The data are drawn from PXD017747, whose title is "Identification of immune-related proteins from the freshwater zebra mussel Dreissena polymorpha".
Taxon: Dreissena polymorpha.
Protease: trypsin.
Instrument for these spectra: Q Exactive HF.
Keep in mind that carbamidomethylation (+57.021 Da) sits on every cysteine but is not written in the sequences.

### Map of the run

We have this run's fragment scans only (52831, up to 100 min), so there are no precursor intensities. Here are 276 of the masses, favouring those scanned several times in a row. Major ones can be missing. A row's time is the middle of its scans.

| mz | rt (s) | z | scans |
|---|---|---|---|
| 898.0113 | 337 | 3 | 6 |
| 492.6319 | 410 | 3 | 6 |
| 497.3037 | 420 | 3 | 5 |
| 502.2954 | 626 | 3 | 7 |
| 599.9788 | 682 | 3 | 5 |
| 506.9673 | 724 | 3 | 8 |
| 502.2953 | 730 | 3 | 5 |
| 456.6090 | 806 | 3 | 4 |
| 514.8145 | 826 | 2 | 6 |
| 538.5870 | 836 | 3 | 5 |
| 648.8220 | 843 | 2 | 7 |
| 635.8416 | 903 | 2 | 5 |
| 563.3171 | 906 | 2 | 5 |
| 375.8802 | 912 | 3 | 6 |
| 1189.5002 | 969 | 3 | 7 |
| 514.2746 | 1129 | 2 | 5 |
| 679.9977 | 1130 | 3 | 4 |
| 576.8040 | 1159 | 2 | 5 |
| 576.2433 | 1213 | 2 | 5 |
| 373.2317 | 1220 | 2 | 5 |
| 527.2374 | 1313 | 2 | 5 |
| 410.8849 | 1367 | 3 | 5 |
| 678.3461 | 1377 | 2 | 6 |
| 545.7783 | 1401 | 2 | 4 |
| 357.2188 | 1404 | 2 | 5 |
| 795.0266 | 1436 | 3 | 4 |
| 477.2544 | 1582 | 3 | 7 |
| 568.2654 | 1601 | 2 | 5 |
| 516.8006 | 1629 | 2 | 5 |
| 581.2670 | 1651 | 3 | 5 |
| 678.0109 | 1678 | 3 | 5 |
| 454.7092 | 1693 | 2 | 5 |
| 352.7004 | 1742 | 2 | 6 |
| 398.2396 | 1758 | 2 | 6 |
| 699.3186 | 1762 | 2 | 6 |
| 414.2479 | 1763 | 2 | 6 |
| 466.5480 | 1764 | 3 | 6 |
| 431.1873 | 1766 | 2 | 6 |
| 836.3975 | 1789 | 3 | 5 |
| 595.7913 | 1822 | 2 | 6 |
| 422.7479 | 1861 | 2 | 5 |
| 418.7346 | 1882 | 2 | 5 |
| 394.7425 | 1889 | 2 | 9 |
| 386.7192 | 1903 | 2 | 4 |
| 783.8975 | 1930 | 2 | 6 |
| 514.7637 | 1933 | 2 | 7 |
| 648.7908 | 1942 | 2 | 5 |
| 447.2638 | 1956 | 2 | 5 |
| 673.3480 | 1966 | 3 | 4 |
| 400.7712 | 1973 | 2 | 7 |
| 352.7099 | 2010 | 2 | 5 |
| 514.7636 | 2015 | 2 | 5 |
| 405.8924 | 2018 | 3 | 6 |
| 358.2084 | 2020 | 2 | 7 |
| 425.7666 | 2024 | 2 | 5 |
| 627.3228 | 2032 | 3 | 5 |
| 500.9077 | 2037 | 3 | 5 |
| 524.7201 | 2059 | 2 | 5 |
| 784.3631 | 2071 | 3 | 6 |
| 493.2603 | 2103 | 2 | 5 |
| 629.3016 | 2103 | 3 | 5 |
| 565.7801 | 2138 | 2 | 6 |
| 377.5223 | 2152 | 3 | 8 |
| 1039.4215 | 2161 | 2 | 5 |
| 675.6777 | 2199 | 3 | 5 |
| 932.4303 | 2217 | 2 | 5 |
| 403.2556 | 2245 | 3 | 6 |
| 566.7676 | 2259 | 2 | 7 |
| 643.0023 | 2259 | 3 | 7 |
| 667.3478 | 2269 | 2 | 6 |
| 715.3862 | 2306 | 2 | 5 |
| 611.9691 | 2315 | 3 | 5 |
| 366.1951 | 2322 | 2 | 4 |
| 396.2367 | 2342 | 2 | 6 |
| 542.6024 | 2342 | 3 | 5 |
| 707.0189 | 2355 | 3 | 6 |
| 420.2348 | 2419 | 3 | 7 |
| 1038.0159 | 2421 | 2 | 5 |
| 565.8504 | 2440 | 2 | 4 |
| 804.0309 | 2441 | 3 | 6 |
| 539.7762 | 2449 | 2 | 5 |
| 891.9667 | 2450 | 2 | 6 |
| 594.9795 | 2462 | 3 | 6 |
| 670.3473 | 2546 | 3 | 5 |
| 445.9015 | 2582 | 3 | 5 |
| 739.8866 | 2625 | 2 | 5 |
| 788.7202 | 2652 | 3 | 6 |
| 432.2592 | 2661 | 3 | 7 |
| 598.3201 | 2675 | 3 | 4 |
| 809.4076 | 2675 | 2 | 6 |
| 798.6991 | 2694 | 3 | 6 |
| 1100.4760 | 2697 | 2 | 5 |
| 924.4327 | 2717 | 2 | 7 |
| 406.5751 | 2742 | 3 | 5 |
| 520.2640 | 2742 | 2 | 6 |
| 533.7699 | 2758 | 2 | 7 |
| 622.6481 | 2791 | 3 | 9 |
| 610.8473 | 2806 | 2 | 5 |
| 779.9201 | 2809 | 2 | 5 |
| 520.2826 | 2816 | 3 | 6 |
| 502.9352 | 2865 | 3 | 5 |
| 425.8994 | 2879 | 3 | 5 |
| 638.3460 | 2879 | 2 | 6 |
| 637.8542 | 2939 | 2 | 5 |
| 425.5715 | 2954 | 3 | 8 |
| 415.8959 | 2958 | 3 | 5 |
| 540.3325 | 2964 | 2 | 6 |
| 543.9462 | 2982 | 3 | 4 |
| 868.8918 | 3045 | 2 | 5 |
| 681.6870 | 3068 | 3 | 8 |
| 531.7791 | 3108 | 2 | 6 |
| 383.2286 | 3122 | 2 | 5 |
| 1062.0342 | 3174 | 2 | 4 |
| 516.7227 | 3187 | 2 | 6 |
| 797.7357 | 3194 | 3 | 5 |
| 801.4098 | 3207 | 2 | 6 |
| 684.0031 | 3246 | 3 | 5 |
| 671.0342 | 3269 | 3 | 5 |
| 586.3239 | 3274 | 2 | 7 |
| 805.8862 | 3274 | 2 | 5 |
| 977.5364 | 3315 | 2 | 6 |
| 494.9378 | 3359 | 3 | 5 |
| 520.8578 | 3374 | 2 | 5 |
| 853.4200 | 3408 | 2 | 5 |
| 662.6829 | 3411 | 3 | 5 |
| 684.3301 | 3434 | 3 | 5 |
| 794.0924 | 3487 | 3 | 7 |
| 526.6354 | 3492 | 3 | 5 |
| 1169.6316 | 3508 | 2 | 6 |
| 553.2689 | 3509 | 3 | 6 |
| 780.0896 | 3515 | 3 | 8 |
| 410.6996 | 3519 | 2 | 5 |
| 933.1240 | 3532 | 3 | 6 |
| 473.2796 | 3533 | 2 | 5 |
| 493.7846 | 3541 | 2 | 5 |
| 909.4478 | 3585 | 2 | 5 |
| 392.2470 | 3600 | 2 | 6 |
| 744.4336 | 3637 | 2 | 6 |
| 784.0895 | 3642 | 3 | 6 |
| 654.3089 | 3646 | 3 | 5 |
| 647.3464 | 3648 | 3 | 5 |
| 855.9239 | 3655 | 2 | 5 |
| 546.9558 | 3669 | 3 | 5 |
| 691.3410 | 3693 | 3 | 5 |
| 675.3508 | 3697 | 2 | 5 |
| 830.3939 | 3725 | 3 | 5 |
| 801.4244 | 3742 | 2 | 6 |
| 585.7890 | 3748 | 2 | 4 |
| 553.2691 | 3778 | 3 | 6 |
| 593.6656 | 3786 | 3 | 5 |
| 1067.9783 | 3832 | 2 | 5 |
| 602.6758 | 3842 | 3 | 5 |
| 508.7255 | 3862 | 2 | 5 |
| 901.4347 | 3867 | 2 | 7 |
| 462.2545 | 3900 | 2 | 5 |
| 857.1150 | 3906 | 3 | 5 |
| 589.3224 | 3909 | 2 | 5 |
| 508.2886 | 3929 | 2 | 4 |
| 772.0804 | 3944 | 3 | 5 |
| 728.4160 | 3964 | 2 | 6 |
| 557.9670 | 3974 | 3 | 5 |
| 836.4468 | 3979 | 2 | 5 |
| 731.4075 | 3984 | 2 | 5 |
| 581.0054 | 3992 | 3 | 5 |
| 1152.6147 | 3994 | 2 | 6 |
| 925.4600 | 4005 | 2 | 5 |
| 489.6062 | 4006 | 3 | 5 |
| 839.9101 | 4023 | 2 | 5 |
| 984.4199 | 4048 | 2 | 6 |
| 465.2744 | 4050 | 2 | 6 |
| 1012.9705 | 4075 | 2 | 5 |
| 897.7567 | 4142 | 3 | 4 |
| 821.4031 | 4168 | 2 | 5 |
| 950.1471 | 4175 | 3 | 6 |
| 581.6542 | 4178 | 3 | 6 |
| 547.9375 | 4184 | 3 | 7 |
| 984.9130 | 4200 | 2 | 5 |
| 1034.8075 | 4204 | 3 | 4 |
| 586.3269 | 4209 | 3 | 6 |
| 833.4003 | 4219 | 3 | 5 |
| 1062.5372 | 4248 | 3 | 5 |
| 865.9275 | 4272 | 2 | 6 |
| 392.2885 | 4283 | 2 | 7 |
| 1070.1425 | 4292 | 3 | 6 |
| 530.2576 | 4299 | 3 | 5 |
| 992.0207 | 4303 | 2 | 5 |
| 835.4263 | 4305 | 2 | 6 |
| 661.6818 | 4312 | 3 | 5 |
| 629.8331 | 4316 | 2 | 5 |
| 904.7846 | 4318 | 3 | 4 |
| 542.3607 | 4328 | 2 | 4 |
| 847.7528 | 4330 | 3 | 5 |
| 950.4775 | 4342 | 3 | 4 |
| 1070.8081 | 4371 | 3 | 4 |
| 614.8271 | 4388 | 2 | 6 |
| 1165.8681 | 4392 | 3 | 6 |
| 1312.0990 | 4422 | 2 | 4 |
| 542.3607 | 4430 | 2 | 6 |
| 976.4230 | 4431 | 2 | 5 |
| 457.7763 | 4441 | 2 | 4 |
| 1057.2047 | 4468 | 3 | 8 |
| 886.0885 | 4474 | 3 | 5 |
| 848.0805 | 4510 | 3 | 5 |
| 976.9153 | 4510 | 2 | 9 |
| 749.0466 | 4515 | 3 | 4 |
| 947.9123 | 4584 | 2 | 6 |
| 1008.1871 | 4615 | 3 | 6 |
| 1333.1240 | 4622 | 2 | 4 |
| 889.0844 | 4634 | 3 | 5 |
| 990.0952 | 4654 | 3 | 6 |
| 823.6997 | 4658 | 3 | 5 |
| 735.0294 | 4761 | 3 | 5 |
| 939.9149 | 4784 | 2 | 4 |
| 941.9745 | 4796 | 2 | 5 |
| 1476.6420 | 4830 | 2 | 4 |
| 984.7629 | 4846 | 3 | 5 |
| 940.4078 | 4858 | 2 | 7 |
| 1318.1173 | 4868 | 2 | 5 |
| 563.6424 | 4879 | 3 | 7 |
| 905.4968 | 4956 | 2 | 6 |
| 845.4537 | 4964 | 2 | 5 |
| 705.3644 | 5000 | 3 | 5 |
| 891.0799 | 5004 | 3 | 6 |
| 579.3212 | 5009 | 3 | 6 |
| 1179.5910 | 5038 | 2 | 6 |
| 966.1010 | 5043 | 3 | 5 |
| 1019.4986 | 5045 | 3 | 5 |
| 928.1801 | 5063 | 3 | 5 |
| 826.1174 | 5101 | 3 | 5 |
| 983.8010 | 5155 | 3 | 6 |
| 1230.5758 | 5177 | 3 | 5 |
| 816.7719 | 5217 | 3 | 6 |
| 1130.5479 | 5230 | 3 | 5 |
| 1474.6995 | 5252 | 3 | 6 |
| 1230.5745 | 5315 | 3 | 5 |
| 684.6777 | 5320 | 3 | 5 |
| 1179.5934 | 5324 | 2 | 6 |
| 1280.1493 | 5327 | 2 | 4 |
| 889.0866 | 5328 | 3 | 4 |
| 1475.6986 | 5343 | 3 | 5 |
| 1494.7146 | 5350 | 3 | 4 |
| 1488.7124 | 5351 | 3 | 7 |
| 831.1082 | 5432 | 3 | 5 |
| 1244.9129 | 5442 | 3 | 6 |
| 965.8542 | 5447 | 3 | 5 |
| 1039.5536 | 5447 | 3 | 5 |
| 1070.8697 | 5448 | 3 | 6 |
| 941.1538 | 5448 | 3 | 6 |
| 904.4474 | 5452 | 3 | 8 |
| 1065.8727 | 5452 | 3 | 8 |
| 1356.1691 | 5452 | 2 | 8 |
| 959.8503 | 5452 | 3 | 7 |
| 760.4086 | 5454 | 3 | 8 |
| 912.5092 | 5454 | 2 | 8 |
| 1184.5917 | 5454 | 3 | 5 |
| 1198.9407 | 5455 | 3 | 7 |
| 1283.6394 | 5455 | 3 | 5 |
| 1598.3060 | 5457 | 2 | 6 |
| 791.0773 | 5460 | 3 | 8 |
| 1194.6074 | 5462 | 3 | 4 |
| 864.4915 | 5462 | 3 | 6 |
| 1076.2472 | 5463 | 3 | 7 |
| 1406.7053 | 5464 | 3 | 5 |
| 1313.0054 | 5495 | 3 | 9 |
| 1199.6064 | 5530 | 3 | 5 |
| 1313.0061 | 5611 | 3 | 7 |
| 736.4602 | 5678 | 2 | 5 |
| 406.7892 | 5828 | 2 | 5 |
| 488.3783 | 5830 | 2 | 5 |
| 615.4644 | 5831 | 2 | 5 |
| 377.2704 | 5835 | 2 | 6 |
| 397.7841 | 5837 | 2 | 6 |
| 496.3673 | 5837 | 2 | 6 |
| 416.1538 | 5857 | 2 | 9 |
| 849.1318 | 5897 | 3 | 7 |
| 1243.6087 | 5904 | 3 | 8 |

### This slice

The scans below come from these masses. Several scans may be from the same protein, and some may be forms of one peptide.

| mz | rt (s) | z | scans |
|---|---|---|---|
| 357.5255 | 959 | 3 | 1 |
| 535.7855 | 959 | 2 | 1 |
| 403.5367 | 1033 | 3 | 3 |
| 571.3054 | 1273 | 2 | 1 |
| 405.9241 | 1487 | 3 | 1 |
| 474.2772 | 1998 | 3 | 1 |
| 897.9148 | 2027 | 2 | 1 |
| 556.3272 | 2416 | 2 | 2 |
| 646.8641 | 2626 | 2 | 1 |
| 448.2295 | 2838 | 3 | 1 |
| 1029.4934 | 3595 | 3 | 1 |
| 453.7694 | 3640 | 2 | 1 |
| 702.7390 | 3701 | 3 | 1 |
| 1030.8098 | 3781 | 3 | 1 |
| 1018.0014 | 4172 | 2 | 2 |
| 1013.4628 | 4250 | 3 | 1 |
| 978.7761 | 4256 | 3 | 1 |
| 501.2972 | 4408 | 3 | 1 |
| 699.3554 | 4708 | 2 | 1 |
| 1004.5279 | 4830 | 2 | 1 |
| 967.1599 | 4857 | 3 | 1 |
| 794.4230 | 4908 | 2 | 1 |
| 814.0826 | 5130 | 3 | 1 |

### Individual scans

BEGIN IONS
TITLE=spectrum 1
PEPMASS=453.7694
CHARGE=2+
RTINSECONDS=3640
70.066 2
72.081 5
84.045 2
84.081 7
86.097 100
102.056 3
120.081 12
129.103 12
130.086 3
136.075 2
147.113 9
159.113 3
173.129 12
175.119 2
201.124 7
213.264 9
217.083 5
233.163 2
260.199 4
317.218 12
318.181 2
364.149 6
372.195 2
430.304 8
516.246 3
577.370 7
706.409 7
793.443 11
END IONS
Fragment annotation:
86.10 → Imm-L/I
129.10 → y1-H2O
317.22 → y3
120.08 → Imm-F
173.13 → a2
793.44 → y7
147.11 → y1
430.30 → y4
84.08 → Imm-K-NH3
577.37 → y5
706.41 → y6
201.12 → b2
364.15 → internal SEF
217.08 → internal SE
260.20 → y2
130.09 → y1-NH3
102.06 → Imm-E
84.05 → Imm-E-H2O
318.18 → internal FLG
First choice: LSEFLGLK 0.99
Source protein: Sulfotransferase domain-containing protein (DPMN_008061, A0A9D4MUN7)

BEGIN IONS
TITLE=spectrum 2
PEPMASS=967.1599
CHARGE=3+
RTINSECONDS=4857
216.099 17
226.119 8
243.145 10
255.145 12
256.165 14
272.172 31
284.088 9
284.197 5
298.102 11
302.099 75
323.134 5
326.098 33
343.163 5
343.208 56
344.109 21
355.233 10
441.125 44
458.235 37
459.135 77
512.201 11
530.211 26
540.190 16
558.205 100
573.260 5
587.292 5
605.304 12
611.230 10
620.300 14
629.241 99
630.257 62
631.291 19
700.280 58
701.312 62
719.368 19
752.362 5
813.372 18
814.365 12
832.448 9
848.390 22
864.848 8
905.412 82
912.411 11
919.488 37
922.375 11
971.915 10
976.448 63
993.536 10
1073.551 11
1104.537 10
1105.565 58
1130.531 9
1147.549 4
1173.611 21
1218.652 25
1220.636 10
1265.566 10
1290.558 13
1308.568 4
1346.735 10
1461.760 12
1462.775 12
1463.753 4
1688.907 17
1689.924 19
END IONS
Fragment annotation:
1105.57 → y9
458.24 → b4
919.49 → y8
1218.65 → y10
719.37 → y6
1689.92 → y14 iso1
216.10 → b2
1688.91 → y14
620.30 → y5
1462.78 → y12 iso1
605.30 → b5
1461.76 → y12
1073.55 → y18++
912.41 → b7
993.54 → y17++
1346.74 → y11
1220.64 → y20++
832.45 → y7
752.36 → b6
587.29 → b5-H2O
343.16 → internal NLD
First choice: TNNKFFCPTVNLDKLWSLVSEQTR via the M+2 peak 0.99
Source protein: Large ribosomal subunit protein uL15 (DPMN_008500, A0A9D4RZA9)

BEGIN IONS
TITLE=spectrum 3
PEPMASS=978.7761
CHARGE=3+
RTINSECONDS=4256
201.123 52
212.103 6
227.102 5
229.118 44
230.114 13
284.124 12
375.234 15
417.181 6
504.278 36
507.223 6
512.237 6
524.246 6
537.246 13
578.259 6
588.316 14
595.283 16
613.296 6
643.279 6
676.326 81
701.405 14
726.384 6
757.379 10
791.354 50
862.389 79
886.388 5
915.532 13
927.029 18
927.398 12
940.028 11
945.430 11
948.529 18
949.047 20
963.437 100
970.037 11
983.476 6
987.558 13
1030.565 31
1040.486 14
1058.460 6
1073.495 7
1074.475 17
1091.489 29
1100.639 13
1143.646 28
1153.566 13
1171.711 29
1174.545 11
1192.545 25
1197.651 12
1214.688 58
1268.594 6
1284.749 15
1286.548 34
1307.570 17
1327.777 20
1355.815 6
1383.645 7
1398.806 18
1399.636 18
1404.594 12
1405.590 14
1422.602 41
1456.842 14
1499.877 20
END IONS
Fragment annotation:
963.44 → y9
676.33 → y6
862.39 → y8
201.12 → a2
791.35 → y7
229.12 → b2
1422.60 → y13
504.28 → y4
1286.55 → b12
1091.49 → y10
1192.55 → y11
1399.64 → b13
1074.48 → y10-NH3
1307.57 → y12
375.23 → y3
1405.59 → y13-H2O iso1
230.11 → internal TQ
537.25 → y10-H2O++
1404.59 → y13-H2O
284.12 → internal GPE
1174.55 → y11-H2O
945.43 → y9-H2O
1073.50 → y10-H2O
212.10 → internal TQ-H2O
417.18 → b4
643.28 → b6
227.10 → internal PE
First choice: DLMGPELDKDGDLIDDTQTADGDETVR 0.99
Source protein: Thioredoxin domain-containing protein (DPMN_071794, A0A9D4BW16)

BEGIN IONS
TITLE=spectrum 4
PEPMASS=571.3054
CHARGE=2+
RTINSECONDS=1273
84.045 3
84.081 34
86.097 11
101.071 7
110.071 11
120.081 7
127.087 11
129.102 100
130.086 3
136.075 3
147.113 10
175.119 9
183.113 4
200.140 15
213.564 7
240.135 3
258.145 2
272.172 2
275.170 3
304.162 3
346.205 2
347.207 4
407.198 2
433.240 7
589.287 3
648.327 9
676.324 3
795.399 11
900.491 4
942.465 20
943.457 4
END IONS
Fragment annotation:
129.10 → y1-H2O
84.08 → Imm-K-NH3
942.47 → y8
200.14 → b2
795.40 → y7
147.11 → y1
648.33 → y6
433.24 → y4
120.08 → Imm-F
101.07 → Imm-Q
183.11 → b2-NH3
347.21 → b3
130.09 → y1-NH3
84.05 → Imm-Q-NH3
275.17 → y2
346.21 → y3
258.15 → y2-NH3
First choice: AKFFSQSAQK 0.99
Source protein: Large ribosomal subunit protein uL15 (DPMN_008500, A0A9D4RZA9)

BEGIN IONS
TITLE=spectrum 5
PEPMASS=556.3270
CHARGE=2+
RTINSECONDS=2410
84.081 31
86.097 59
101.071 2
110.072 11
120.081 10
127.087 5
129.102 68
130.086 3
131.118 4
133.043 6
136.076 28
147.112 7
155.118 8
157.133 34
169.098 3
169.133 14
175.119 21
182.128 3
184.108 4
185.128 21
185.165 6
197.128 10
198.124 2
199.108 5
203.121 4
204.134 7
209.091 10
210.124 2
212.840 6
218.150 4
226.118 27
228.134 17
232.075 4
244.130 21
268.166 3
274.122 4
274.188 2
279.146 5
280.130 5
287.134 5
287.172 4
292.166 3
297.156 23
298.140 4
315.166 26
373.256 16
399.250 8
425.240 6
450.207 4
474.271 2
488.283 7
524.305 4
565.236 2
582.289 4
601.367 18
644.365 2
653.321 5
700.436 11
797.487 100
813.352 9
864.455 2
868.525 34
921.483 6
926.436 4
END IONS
Fragment annotation:
797.49 → y7
86.10 → Imm-L/I
868.53 → y8
84.08 → Imm-K-NH3
226.12 → b2-H2O
315.17 → b3
297.16 → b3-H2O
175.12 → y1
244.13 → b2
601.37 → y5
373.26 → y3
169.13 → internal PV-CO
700.44 → y6
197.13 → internal PV
399.25 → y7++
488.28 → y4
425.24 → internal PVID
298.14 → b3-NH3
287.17 → a3
524.31 → internal PVIDV
268.17 → internal APV
169.10 → internal AP
274.19 → y2
First choice: DKAPVIDVVR 0.99
Source protein: Large ribosomal subunit protein uL15 (DPMN_008500, A0A9D4RZA9)

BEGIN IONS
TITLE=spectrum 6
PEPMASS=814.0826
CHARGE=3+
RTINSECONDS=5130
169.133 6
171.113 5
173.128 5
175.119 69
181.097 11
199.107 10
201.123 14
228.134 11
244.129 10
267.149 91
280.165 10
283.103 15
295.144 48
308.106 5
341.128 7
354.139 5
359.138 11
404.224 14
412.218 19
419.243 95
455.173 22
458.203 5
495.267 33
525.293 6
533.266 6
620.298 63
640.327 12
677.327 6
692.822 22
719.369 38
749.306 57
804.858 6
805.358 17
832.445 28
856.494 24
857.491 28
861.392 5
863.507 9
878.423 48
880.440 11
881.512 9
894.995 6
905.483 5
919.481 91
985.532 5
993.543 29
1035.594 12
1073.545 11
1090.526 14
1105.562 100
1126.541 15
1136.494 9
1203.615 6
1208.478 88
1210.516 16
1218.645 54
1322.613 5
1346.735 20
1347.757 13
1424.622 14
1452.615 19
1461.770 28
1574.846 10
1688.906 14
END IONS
Fragment annotation:
1105.56 → y9
919.48 → y8
267.15 → a2
175.12 → y1
620.30 → y5
1218.65 → y10
295.14 → b2
719.37 → y6
993.54 → y17++
832.45 → y7
1461.77 → y12
455.17 → b3
1346.74 → y11
412.22 → internal PTVN
201.12 → internal TV
1688.91 → y14
404.22 → y3
640.33 → internal PTVNLD
359.14 → internal CPT
1073.55 → y18++
181.10 → internal PT-H2O
228.13 → internal NL
244.13 → internal DK
199.11 → internal PT
1574.85 → y13
341.13 → internal CPT-H2O
533.27 → y4
171.11 → internal PT-CO
458.20 → internal CPTV
308.11 → internal FC
173.13 → internal TV-CO
First choice: FFCPTVNLDKLWSLVSEQTR 0.99
Source protein: Large ribosomal subunit protein uL15 (DPMN_008500, A0A9D4RZA9)

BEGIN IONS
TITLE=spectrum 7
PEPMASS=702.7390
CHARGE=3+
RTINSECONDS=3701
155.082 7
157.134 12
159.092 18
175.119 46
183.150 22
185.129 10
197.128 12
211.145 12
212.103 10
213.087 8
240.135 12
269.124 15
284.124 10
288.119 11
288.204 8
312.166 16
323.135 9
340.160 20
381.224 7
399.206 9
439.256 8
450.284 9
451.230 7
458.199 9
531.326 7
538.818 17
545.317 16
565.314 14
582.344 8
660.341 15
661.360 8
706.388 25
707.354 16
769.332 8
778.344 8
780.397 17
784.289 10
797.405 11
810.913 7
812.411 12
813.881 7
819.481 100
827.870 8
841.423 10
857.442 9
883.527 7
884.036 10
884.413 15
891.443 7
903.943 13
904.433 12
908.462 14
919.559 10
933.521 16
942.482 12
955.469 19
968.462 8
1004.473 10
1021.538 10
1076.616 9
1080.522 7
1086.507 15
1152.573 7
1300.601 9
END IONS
Fragment annotation:
819.48 → y16++
175.12 → y1
340.16 → b4
538.82 → y11-H2O++
312.17 → a4
269.12 → b3
565.31 → b6
884.04 → y17++ iso1
323.14 → b4-NH3
582.34 → y5
883.53 → y17++
451.23 → b5-NH3
155.08 → b2
First choice: GPNAKPVISFIAGVTAPPGRR via the M+1 peak 0.90
Source protein: Succinate--CoA ligase [ADP/GDP-forming] subunit alpha, mitochondrial (DPMN_165369, A0A9D4IWB7)

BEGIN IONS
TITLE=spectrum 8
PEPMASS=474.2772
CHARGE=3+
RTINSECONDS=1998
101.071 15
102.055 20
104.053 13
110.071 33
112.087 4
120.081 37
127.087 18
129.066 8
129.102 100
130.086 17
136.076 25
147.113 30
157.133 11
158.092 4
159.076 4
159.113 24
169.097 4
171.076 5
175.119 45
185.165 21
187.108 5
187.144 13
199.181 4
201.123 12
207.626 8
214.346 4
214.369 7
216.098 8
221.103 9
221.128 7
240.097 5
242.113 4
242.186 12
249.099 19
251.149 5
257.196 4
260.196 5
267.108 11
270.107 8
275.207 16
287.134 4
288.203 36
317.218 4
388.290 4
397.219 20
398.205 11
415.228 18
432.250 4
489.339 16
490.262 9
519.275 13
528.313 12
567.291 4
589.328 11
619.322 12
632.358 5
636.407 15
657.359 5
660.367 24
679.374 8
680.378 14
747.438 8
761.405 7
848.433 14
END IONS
Fragment annotation:
129.10 → y1-H2O
120.08 → Imm-F
147.11 → y1
397.22 → b4-H2O
102.06 → Imm-E
415.23 → b4
130.09 → y1-NH3
275.21 → y2
489.34 → y4
101.07 → Imm-Q
636.41 → y5
528.31 → b5
398.21 → b4-NH3
490.26 → internal QFTL
747.44 → y6-NH3
657.36 → b6
388.29 → y3
257.20 → y2-H2O
287.13 → internal ANT
First choice: KANTLEQFTLKK 0.99
Source protein: Major facilitator superfamily (MFS) profile domain-containing protein (DPMN_092020, A0A9D4R0J4)

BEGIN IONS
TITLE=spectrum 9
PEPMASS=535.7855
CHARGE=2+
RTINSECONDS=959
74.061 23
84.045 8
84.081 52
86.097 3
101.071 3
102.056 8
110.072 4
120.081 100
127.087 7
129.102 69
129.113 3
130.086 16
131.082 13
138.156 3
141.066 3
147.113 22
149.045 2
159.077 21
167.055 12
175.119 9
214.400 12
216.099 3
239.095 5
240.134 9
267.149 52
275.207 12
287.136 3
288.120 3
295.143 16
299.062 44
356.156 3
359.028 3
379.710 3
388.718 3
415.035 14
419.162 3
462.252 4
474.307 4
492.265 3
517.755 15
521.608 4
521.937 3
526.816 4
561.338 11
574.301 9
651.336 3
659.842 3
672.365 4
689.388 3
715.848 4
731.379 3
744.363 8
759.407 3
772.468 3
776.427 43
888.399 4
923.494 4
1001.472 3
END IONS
Fragment annotation:
120.08 → Imm-F
129.10 → y1-H2O
84.08 → Imm-K-NH3
267.15 → a2
776.43 → y7
147.11 → y1
159.08 → internal SA
295.14 → b2
130.09 → y1-NH3
131.08 → internal SA-CO
275.21 → y2
561.34 → y5
84.05 → Imm-Q-NH3
923.49 → y8
462.25 → y8++
474.31 → y4
672.37 → y6-NH3
101.07 → Imm-Q
388.72 → y7++
141.07 → internal SA-H2O
287.14 → internal QSA
689.39 → y6
216.10 → internal SQ
379.71 → y7-H2O++
759.41 → y7-NH3
First choice: FFSQSAQKK 0.99
Source protein: Large ribosomal subunit protein uL15 (DPMN_008500, A0A9D4RZA9)

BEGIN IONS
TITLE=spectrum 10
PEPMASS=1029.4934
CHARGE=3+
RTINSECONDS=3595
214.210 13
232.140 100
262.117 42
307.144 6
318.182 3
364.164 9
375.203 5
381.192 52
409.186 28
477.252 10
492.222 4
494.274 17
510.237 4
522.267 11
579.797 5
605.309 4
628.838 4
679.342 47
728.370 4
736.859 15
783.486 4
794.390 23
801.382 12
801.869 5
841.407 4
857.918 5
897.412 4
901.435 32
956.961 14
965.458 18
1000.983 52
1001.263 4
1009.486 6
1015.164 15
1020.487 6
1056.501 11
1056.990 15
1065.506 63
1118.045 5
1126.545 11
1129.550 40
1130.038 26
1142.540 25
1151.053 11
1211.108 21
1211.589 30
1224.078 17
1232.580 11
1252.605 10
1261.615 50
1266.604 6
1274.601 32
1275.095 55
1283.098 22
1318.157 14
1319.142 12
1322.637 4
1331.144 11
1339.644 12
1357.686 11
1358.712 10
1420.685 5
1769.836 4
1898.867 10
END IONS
Fragment annotation:
232.14 → y2
1065.51 → y19++
1275.10 → y22-NH3++ iso1
381.19 → a4
1000.98 → y18++
679.34 → y12++
262.12 → b3
1274.60 → y22-NH3++
901.44 → y16++
409.19 → b4
1142.54 → y20-NH3++
794.39 → y7
1283.10 → y22++
965.46 → y17++
494.27 → a5
1224.08 → y21-NH3++
736.86 → y13++
1056.99 → y19-NH3++
956.96 → y17-NH3++
801.38 → y14++
1339.64 → y23++
1357.69 → y12
1232.58 → y21++
1151.05 → y20++
1331.14 → y23-NH3++
1056.50 → y19-H2O++
522.27 → b5
857.92 → y15++
579.80 → y10++
605.31 → b6-H2O
318.18 → internal GFI
First choice: GFGFITYK(carb)EAQSIEDAQAHRPHNVDGR 0.90
Source protein: RRM domain-containing protein (DPMN_153994, A0A9D4J5B4)

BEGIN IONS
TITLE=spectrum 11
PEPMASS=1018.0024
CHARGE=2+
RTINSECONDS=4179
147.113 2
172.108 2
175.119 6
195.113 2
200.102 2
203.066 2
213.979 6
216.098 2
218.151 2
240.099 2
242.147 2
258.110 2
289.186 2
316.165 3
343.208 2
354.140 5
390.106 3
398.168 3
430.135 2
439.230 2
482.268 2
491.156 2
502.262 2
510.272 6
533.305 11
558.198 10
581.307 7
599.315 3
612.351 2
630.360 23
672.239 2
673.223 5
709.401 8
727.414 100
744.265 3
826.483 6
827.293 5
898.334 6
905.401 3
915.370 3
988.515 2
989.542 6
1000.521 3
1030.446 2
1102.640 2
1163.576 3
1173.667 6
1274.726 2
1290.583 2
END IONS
Fragment annotation:
727.41 → y7
630.36 → y6
533.31 → y5
558.20 → b5-NH3
581.31 → internal PPPFAA
989.54 → y9
510.27 → internal PPPFA
826.48 → y8
1173.67 → y11
673.22 → b6-NH3
398.17 → b4-NH3
744.27 → b7-NH3
390.11 → internal NCD
316.17 → internal PFA
915.37 → b9-H2O
1102.64 → y10
1290.58 → b12-H2O
218.15 → y2
1274.73 → y12
216.10 → internal TN
200.10 → b2
147.11 → y1
491.16 → internal TNCD
672.24 → b6-H2O
289.19 → y3
172.11 → a2
195.11 → internal PP
First choice: QATNCDATAIYVPPPFAAK 0.99
Source protein: Succinate--CoA ligase [ADP/GDP-forming] subunit alpha, mitochondrial (DPMN_165369, A0A9D4IWB7)

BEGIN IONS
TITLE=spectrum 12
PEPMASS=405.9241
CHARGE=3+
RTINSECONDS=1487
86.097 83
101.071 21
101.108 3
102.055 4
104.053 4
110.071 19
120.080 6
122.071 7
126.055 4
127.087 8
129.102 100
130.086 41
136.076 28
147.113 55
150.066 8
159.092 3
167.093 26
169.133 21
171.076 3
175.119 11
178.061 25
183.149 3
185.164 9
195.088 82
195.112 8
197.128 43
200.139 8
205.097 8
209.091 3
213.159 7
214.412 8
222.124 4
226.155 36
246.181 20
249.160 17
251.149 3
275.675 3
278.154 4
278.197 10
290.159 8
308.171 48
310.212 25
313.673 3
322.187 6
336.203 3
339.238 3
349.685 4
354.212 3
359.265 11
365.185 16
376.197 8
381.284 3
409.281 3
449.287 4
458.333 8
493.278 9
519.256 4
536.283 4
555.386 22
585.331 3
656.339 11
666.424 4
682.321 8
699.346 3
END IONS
Fragment annotation:
129.10 → y1-H2O
86.10 → Imm-L/I
195.09 → b2
147.11 → y1
308.17 → b3
197.13 → internal PV
130.09 → y1-NH3
226.16 → internal PK
167.09 → a2
310.21 → internal PVI
555.39 → y5
101.07 → Imm-Q
169.13 → internal PV-CO
246.18 → y2
110.07 → Imm-H
359.27 → y3
278.20 → y5++
185.16 → internal VI-CO
458.33 → y4
290.16 → b3-H2O
213.16 → internal VI
322.19 → b6-H2O++
666.42 → y6-NH3
409.28 → internal PVIV
339.24 → internal LPK
251.15 → internal HL
354.21 → internal PKQ
101.11 → Imm-K
First choice: GHLPKQPVIVK 0.99
Source protein: Large ribosomal subunit protein uL15 (DPMN_008500, A0A9D4RZA9)

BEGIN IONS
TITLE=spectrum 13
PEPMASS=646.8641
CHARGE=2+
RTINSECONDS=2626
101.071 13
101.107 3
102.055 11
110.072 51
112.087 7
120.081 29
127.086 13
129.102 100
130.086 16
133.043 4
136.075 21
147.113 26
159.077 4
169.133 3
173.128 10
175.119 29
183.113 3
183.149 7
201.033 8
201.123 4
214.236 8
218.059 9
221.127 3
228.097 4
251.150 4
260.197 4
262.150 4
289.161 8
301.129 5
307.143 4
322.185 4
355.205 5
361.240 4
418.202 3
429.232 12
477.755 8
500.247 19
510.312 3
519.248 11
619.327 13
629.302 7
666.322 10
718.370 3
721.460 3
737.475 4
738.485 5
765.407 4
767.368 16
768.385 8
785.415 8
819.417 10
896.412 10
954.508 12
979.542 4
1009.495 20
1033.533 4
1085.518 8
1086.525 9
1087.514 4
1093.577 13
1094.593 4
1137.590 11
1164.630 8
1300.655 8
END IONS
Compared with scan 8, this peptide measures about 128.10 Da lighter. The peaks in common include scan 8's y1. Shifted by that mass: that scan's y3 to 260.20 (y2 here), y4 to 361.24 (y3 here).
Fragment annotation:
129.10 → y1-H2O
120.08 → Imm-F
147.11 → y1
130.09 → y1-NH3
101.07 → Imm-Q
1093.58 → y9
102.06 → Imm-E
1164.63 → y10
785.42 → b7
768.39 → b7-NH3
260.20 → y2
979.54 → y8
765.41 → y6
1033.53 → b9
361.24 → y3
183.11 → b2-NH3
101.11 → a1
510.31 → b5-H2O
First choice: KANTLEQFTLK 0.99
Source protein: Major facilitator superfamily (MFS) profile domain-containing protein (DPMN_092020, A0A9D4R0J4)

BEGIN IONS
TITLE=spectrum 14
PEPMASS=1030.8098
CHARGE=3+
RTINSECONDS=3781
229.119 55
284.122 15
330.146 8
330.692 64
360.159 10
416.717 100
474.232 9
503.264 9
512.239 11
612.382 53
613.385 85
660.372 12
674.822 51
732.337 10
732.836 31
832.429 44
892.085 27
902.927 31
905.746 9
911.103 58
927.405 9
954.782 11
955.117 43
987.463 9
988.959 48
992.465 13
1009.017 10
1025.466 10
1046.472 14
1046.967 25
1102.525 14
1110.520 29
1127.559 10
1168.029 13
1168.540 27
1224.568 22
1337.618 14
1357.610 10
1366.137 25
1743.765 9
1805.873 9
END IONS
Relative to scan 3, this peptide measures about 156.10 Da heavier. Recurring here: that scan's b2. Shifted by that mass: scan 3's y4 to 660.37 (y5 here), y6 to 832.43 (y7 here).
Fragment annotation:
416.72 → y7++
330.69 → y5++
229.12 → b2
674.82 → y12++
988.96 → y18++
832.43 → y7
902.93 → y16++
1110.52 → y20++
1168.54 → y21++ iso1
1366.14 → y25++
1046.97 → y19++ iso1
1224.57 → y22++
284.12 → internal GPE
1102.53 → y10-NH3
1337.62 → y24++
1046.47 → y19++
1168.03 → y21++
992.47 → y27+++
660.37 → y5
732.34 → y13++
360.16 → b3
1357.61 → y25-NH3++
474.23 → y8++
First choice: DLMGPELDKDGDLIDDTQTADGDETVRR 0.99
Source protein: Thioredoxin domain-containing protein (DPMN_071794, A0A9D4BW16)

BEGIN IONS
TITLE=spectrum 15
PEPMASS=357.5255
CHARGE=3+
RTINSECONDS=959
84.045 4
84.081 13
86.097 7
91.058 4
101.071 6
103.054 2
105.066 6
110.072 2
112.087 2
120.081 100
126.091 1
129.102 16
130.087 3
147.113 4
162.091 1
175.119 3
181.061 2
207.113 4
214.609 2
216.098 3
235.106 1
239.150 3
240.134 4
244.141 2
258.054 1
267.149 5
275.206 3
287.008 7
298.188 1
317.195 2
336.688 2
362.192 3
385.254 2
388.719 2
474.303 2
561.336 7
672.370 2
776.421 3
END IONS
The same neutral mass as scan 9, in a different charge state and at about the same time. Recurring here: that scan's y1, y2, y4, y5, y7 and y7++.
Fragment annotation:
120.08 → Imm-F
129.10 → y1-H2O
84.08 → Imm-K-NH3
561.34 → y5
101.07 → Imm-Q
267.15 → a2
147.11 → y1
84.05 → Imm-Q-NH3
207.11 → internal FS-CO
216.10 → internal SQ
130.09 → y1-NH3
275.21 → y2
776.42 → y7
672.37 → y6-NH3
336.69 → y6-NH3++
474.30 → y4
388.72 → y7++
385.25 → y3-H2O
235.11 → internal FS
First choice: FFSQSAQKK 0.99
Source protein: Large ribosomal subunit protein uL15 (DPMN_008500, A0A9D4RZA9)

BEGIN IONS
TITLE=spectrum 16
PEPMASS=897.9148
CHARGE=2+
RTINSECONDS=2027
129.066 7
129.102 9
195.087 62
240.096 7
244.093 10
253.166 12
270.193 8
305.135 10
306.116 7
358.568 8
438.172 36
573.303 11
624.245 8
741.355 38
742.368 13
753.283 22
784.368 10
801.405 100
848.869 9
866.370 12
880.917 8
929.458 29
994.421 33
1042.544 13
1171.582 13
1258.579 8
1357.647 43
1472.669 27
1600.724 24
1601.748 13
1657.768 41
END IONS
Fragment annotation:
801.41 → y8
195.09 → b2
1357.65 → y13
1657.77 → y16
438.17 → b4
994.42 → b9
929.46 → y9
1472.67 → y14
1600.72 → y15
753.28 → b7
1171.58 → y11
1042.54 → y10
866.37 → b8
573.30 → y6
305.14 → b3-H2O
784.37 → y8-NH3
244.09 → internal QD
624.25 → b6
306.12 → b3-NH3
First choice: HGQDGEELQPMGGGQRV 0.99
Source protein: Major facilitator superfamily (MFS) profile domain-containing protein (DPMN_092020, A0A9D4R0J4)

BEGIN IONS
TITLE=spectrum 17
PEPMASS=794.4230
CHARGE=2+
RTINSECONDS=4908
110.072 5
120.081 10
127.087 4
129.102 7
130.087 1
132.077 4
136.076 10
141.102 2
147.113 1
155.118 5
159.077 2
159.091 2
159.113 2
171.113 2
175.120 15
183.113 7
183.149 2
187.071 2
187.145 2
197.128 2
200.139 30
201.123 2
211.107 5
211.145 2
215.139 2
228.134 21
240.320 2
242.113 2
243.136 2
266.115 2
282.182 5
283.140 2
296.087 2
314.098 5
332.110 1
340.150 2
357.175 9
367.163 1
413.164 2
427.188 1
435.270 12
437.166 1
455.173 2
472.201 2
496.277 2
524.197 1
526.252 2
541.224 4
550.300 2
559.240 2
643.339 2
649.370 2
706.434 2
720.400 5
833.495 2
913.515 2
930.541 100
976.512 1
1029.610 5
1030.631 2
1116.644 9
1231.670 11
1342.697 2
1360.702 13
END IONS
Fragment annotation:
930.54 → y8
200.14 → a2
228.13 → b2
175.12 → y1
1360.70 → y12
435.27 → y3
1231.67 → y11
120.08 → Imm-F
1116.64 → y10
357.18 → b3
282.18 → internal PLA
314.10 → internal EDS-H2O
211.11 → b2-NH3
1029.61 → y9
720.40 → y6
541.22 → b5-H2O
183.15 → internal PL-CO
559.24 → b5
649.37 → y5
340.15 → b3-NH3
833.50 → y7
913.52 → y8-NH3
550.30 → y4
197.13 → internal VP
215.14 → internal LE-CO
1342.70 → y12-H2O
472.20 → b4
496.28 → internal PLAVD
171.11 → internal AV
211.15 → internal PL
455.17 → b4-NH3
243.14 → internal LE
332.11 → internal EDS
First choice: NLEDSVPLAVDFIR 0.99
Source protein: Hypoxanthine phosphoribosyltransferase (DPMN_058387, A0A9D4C1X7)

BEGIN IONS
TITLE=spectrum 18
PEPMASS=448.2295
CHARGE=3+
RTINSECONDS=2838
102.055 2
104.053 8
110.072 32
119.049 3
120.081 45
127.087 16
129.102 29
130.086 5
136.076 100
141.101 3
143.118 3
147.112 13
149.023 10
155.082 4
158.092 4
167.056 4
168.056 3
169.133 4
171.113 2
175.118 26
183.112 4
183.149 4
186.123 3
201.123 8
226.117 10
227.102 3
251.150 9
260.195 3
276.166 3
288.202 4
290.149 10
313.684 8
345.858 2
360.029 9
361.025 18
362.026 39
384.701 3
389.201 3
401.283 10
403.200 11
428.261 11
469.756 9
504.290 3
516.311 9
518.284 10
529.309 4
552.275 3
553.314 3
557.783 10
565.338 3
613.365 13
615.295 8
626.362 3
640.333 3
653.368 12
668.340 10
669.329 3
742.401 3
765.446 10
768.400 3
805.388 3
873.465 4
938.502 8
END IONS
Fragment annotation:
136.08 → Imm-Y
110.07 → Imm-H
175.12 → y1
653.37 → y5
401.28 → y3
518.28 → y9++
469.76 → y8++
516.31 → y4
938.50 → y8
288.20 → y2
158.09 → y1-NH3
768.40 → y6
384.70 → y6++
345.86 → y9+++
First choice: SGYPGLDHDIIR 0.99
Source protein: RNA-binding protein 15 (DPMN_004839, A0A9D4MTE4)

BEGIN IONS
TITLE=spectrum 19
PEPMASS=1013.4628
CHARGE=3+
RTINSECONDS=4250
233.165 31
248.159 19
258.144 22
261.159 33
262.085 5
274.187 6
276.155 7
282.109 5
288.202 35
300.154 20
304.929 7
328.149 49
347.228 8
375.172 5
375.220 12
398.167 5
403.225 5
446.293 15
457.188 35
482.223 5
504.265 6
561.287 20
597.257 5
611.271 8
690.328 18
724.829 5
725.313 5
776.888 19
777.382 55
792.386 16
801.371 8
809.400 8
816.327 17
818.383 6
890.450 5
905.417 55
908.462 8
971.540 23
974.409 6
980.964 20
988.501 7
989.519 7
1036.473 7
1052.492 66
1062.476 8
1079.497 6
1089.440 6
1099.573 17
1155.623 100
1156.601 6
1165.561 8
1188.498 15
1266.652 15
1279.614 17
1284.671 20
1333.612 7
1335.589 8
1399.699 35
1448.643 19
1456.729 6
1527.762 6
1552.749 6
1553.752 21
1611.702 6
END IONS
Fragment annotation:
1052.49 → y9
905.42 → y8
261.16 → b2
233.17 → a2
258.14 → y2-H2O
561.29 → y5
1448.64 → b14
690.33 → y6
1279.61 → y11
375.22 → y3
1165.56 → y10
801.37 → y7-NH3
276.16 → y2
988.50 → b10
1333.61 → b13
1611.70 → b15
504.27 → y4
818.38 → y7
724.83 → b14++
First choice: LFVGGVKDGDTEDDYM(ox)NLFSQEGEVEK via the M+1 peak 0.99
Source protein: RRM domain-containing protein (DPMN_153994, A0A9D4J5B4)

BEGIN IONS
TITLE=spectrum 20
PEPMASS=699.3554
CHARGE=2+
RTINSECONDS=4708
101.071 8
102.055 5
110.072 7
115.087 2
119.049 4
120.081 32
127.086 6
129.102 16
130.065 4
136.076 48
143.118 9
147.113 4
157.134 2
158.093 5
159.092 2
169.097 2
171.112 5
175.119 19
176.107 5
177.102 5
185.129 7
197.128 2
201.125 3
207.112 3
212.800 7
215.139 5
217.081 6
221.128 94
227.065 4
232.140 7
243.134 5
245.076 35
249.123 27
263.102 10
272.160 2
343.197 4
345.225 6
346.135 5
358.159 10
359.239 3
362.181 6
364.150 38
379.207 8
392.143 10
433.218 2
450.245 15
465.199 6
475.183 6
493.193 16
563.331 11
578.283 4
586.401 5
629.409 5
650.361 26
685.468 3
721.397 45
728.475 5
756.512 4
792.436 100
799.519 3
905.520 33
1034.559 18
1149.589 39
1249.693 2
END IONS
Fragment annotation:
792.44 → y8
221.13 → a2
721.40 → y7
1149.59 → y11
364.15 → b3
245.08 → internal DE
905.52 → y9
120.08 → Imm-F
249.12 → b2
650.36 → y6
175.12 → y1
1034.56 → y10
493.19 → b4
450.25 → y4
563.33 → y5
358.16 → internal DEI
392.14 → internal FDE
263.10 → internal FD
379.21 → y3
232.14 → y2
185.13 → internal IA
465.20 → a4
217.08 → internal DE-CO
362.18 → y3-NH3
475.18 → b4-H2O
158.09 → y1-NH3
102.06 → Imm-E
243.13 → internal EI
215.14 → internal EI-CO
227.07 → internal DE-H2O
343.20 → internal IAAS
201.13 → internal SI
433.22 → y4-NH3
157.13 → internal IA-CO
272.16 → internal ASI
First choice: TFDEIAASIAFGR 0.99
Source protein: Major facilitator superfamily (MFS) profile domain-containing protein (DPMN_092020, A0A9D4R0J4)

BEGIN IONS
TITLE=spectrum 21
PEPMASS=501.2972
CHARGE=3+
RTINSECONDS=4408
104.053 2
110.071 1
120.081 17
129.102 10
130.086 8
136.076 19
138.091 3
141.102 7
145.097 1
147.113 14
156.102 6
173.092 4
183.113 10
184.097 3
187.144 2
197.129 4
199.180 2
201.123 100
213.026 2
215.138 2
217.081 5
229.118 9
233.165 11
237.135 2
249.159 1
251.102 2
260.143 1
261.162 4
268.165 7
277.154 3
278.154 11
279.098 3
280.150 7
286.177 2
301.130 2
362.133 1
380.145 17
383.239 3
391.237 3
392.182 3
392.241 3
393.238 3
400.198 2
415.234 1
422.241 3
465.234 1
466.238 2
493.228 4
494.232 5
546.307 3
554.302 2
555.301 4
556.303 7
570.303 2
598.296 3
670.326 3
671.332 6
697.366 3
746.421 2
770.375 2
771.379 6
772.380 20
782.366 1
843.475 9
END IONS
Fragment annotation:
136.08 → Imm-Y
120.08 → Imm-F
147.11 → y1
233.17 → a2
129.10 → y1-H2O
843.48 → y7
130.09 → y1-NH3
268.17 → internal ITA-H2O
556.30 → y10-NH3++
261.16 → b2
598.30 → internal PSIYH
383.24 → y3
422.24 → y7++
546.31 → y4
697.37 → internal PSIYHV
286.18 → internal ITA
746.42 → y6
400.20 → internal YHV
110.07 → Imm-H
First choice: FLITALPSIYHVK 0.99
Source protein: Thioredoxin domain-containing protein (DPMN_071794, A0A9D4BW16)

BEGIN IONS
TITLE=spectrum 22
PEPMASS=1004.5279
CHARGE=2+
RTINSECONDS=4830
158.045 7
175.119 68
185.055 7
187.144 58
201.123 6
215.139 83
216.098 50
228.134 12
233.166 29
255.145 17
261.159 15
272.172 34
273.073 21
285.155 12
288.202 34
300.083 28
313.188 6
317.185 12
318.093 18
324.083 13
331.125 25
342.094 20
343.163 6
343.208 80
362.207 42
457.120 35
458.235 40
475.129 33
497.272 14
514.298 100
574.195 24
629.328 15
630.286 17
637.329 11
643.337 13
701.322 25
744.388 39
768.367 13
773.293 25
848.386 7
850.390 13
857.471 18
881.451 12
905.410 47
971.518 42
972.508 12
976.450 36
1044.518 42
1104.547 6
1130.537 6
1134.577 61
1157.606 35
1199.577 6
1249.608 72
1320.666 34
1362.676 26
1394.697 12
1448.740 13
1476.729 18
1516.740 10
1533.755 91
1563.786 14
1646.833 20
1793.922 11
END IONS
Fragment annotation:
514.30 → y4
1533.76 → y13
215.14 → b2
1249.61 → y10
175.12 → y1
1134.58 → y9
187.14 → a2
362.21 → b3
971.52 → y8
744.39 → y6
288.20 → y2
233.17 → internal LF-CO
1362.68 → y11
1646.83 → y14
1476.73 → y12
857.47 → y7
261.16 → internal LF
629.33 → b6-NH3
497.27 → y4-NH3
643.34 → y5
285.16 → internal IGN
228.13 → internal NL
1793.92 → y15
1516.74 → y13-NH3
343.16 → internal NLD
First choice: TLFIGNLDYNITEPELR 0.99
Source protein: RNA-binding protein 15 (DPMN_004839, A0A9D4MTE4)

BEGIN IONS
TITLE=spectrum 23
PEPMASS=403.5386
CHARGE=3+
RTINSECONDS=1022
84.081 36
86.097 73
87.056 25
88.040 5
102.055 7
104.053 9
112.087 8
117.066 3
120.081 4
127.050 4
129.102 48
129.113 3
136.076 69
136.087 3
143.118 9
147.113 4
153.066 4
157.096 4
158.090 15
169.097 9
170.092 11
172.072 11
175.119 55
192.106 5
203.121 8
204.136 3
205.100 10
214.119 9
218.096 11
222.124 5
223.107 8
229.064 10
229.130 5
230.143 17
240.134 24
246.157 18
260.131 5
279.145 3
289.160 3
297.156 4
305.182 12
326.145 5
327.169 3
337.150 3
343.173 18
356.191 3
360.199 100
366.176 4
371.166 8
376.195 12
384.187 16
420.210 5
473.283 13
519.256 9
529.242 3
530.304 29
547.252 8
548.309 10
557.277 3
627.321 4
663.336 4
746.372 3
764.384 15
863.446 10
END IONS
Fragment annotation:
129.10 → y1-H2O
84.08 → Imm-K-NH3
87.06 → Imm-N
764.38 → y7
305.18 → y3
863.45 → y8
548.31 → y5
104.05 → Imm-M
214.12 → b2
88.04 → Imm-D
420.21 → y4
663.34 → y6
147.11 → y1
746.37 → y7-H2O
204.14 → y2
First choice: VNMVTDKDTGK via the M+1 peak 0.90 or EKGSYNGLNAR 0.05
More than one peptide fits the precursor and some of the fragments.
Source protein: RRM domain-containing protein (DPMN_153994, A0A9D4J5B4)

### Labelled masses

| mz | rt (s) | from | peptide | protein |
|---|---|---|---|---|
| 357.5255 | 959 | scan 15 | FFSQSAQKK | Large ribosomal subunit protein uL15 (A0A9D4RZA9) |
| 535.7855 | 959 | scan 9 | FFSQSAQKK | Large ribosomal subunit protein uL15 (A0A9D4RZA9) |
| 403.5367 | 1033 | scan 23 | VNMVTDKDTGK via the M+1 peak | RRM domain-containing protein (A0A9D4J5B4) |
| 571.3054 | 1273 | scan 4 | AKFFSQSAQK | Large ribosomal subunit protein uL15 (A0A9D4RZA9) |
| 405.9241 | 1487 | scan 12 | GHLPKQPVIVK | Large ribosomal subunit protein uL15 (A0A9D4RZA9) |
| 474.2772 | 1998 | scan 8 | KANTLEQFTLKK | Major facilitator superfamily (MFS) profile domain-containing protein (A0A9D4R0J4) |
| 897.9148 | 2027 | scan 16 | HGQDGEELQPMGGGQRV | Major facilitator superfamily (MFS) profile domain-containing protein (A0A9D4R0J4) |
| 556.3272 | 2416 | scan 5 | DKAPVIDVVR | Large ribosomal subunit protein uL15 (A0A9D4RZA9) |
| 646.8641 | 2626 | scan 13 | KANTLEQFTLK | Major facilitator superfamily (MFS) profile domain-containing protein (A0A9D4R0J4) |
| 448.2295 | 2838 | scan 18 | SGYPGLDHDIIR | RNA-binding protein 15 (A0A9D4MTE4) |
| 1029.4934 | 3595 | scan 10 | GFGFITYK(carb)EAQSIEDAQAHRPHNVDGR | RRM domain-containing protein (A0A9D4J5B4) |
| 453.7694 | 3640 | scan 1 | LSEFLGLK | Sulfotransferase domain-containing protein (A0A9D4MUN7) |
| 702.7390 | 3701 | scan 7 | GPNAKPVISFIAGVTAPPGRR via the M+1 peak | Succinate--CoA ligase [ADP/GDP-forming] subunit alpha, mitochondrial (A0A9D4IWB7) |
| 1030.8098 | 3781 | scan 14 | DLMGPELDKDGDLIDDTQTADGDETVRR | Thioredoxin domain-containing protein (A0A9D4BW16) |
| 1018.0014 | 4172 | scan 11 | QATNCDATAIYVPPPFAAK | Succinate--CoA ligase [ADP/GDP-forming] subunit alpha, mitochondrial (A0A9D4IWB7) |
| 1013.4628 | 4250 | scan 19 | LFVGGVKDGDTEDDYM(ox)NLFSQEGEVEK via the M+1 peak | RRM domain-containing protein (A0A9D4J5B4) |
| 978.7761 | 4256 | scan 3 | DLMGPELDKDGDLIDDTQTADGDETVR | Thioredoxin domain-containing protein (A0A9D4BW16) |
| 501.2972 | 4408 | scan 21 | FLITALPSIYHVK | Thioredoxin domain-containing protein (A0A9D4BW16) |
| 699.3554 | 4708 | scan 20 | TFDEIAASIAFGR | Major facilitator superfamily (MFS) profile domain-containing protein (A0A9D4R0J4) |
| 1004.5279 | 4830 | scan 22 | TLFIGNLDYNITEPELR | RNA-binding protein 15 (A0A9D4MTE4) |
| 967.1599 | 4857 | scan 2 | TNNKFFCPTVNLDKLWSLVSEQTR via the M+2 peak | Large ribosomal subunit protein uL15 (A0A9D4RZA9) |
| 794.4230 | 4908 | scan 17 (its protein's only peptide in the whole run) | NLEDSVPLAVDFIR | Hypoxanthine phosphoribosyltransferase (A0A9D4C1X7) (rests on one peptide) |
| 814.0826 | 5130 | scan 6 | FFCPTVNLDKLWSLVSEQTR | Large ribosomal subunit protein uL15 (A0A9D4RZA9) |

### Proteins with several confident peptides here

- Scans 2, 4, 5, 6, 9, 12 and 15: 6 peptides of Large ribosomal subunit protein uL15 (DPMN_008500, A0A9D4RZA9). These scans cover residues 64-87, 95-104 and 114-135 of its 147 residues.
- Scans 3, 14 and 21: 3 peptides of Thioredoxin domain-containing protein (DPMN_071794, A0A9D4BW16). These scans cover residues 91-103 and 213-240 of its 284 residues.
- Scans 7 and 11: 2 peptides of Succinate--CoA ligase [ADP/GDP-forming] subunit alpha, mitochondrial (DPMN_165369, A0A9D4IWB7). These scans cover residues 88-106 and 255-275 of its 325 residues.
- Scans 8, 13, 16 and 20: 4 peptides of Major facilitator superfamily (MFS) profile domain-containing protein (DPMN_092020, A0A9D4R0J4). These scans cover residues 312-323, 529-541 and 548-564 of its 564 residues.
- Scans 10, 19 and 23: 3 peptides of RRM domain-containing protein (DPMN_153994, A0A9D4J5B4). These scans cover residues 57-83 and 108-145 of its 201 residues.
- Scans 18 and 22: 2 peptides of RNA-binding protein 15 (DPMN_004839, A0A9D4MTE4). These scans cover residues 18-29 and 267-283 of its 721 residues.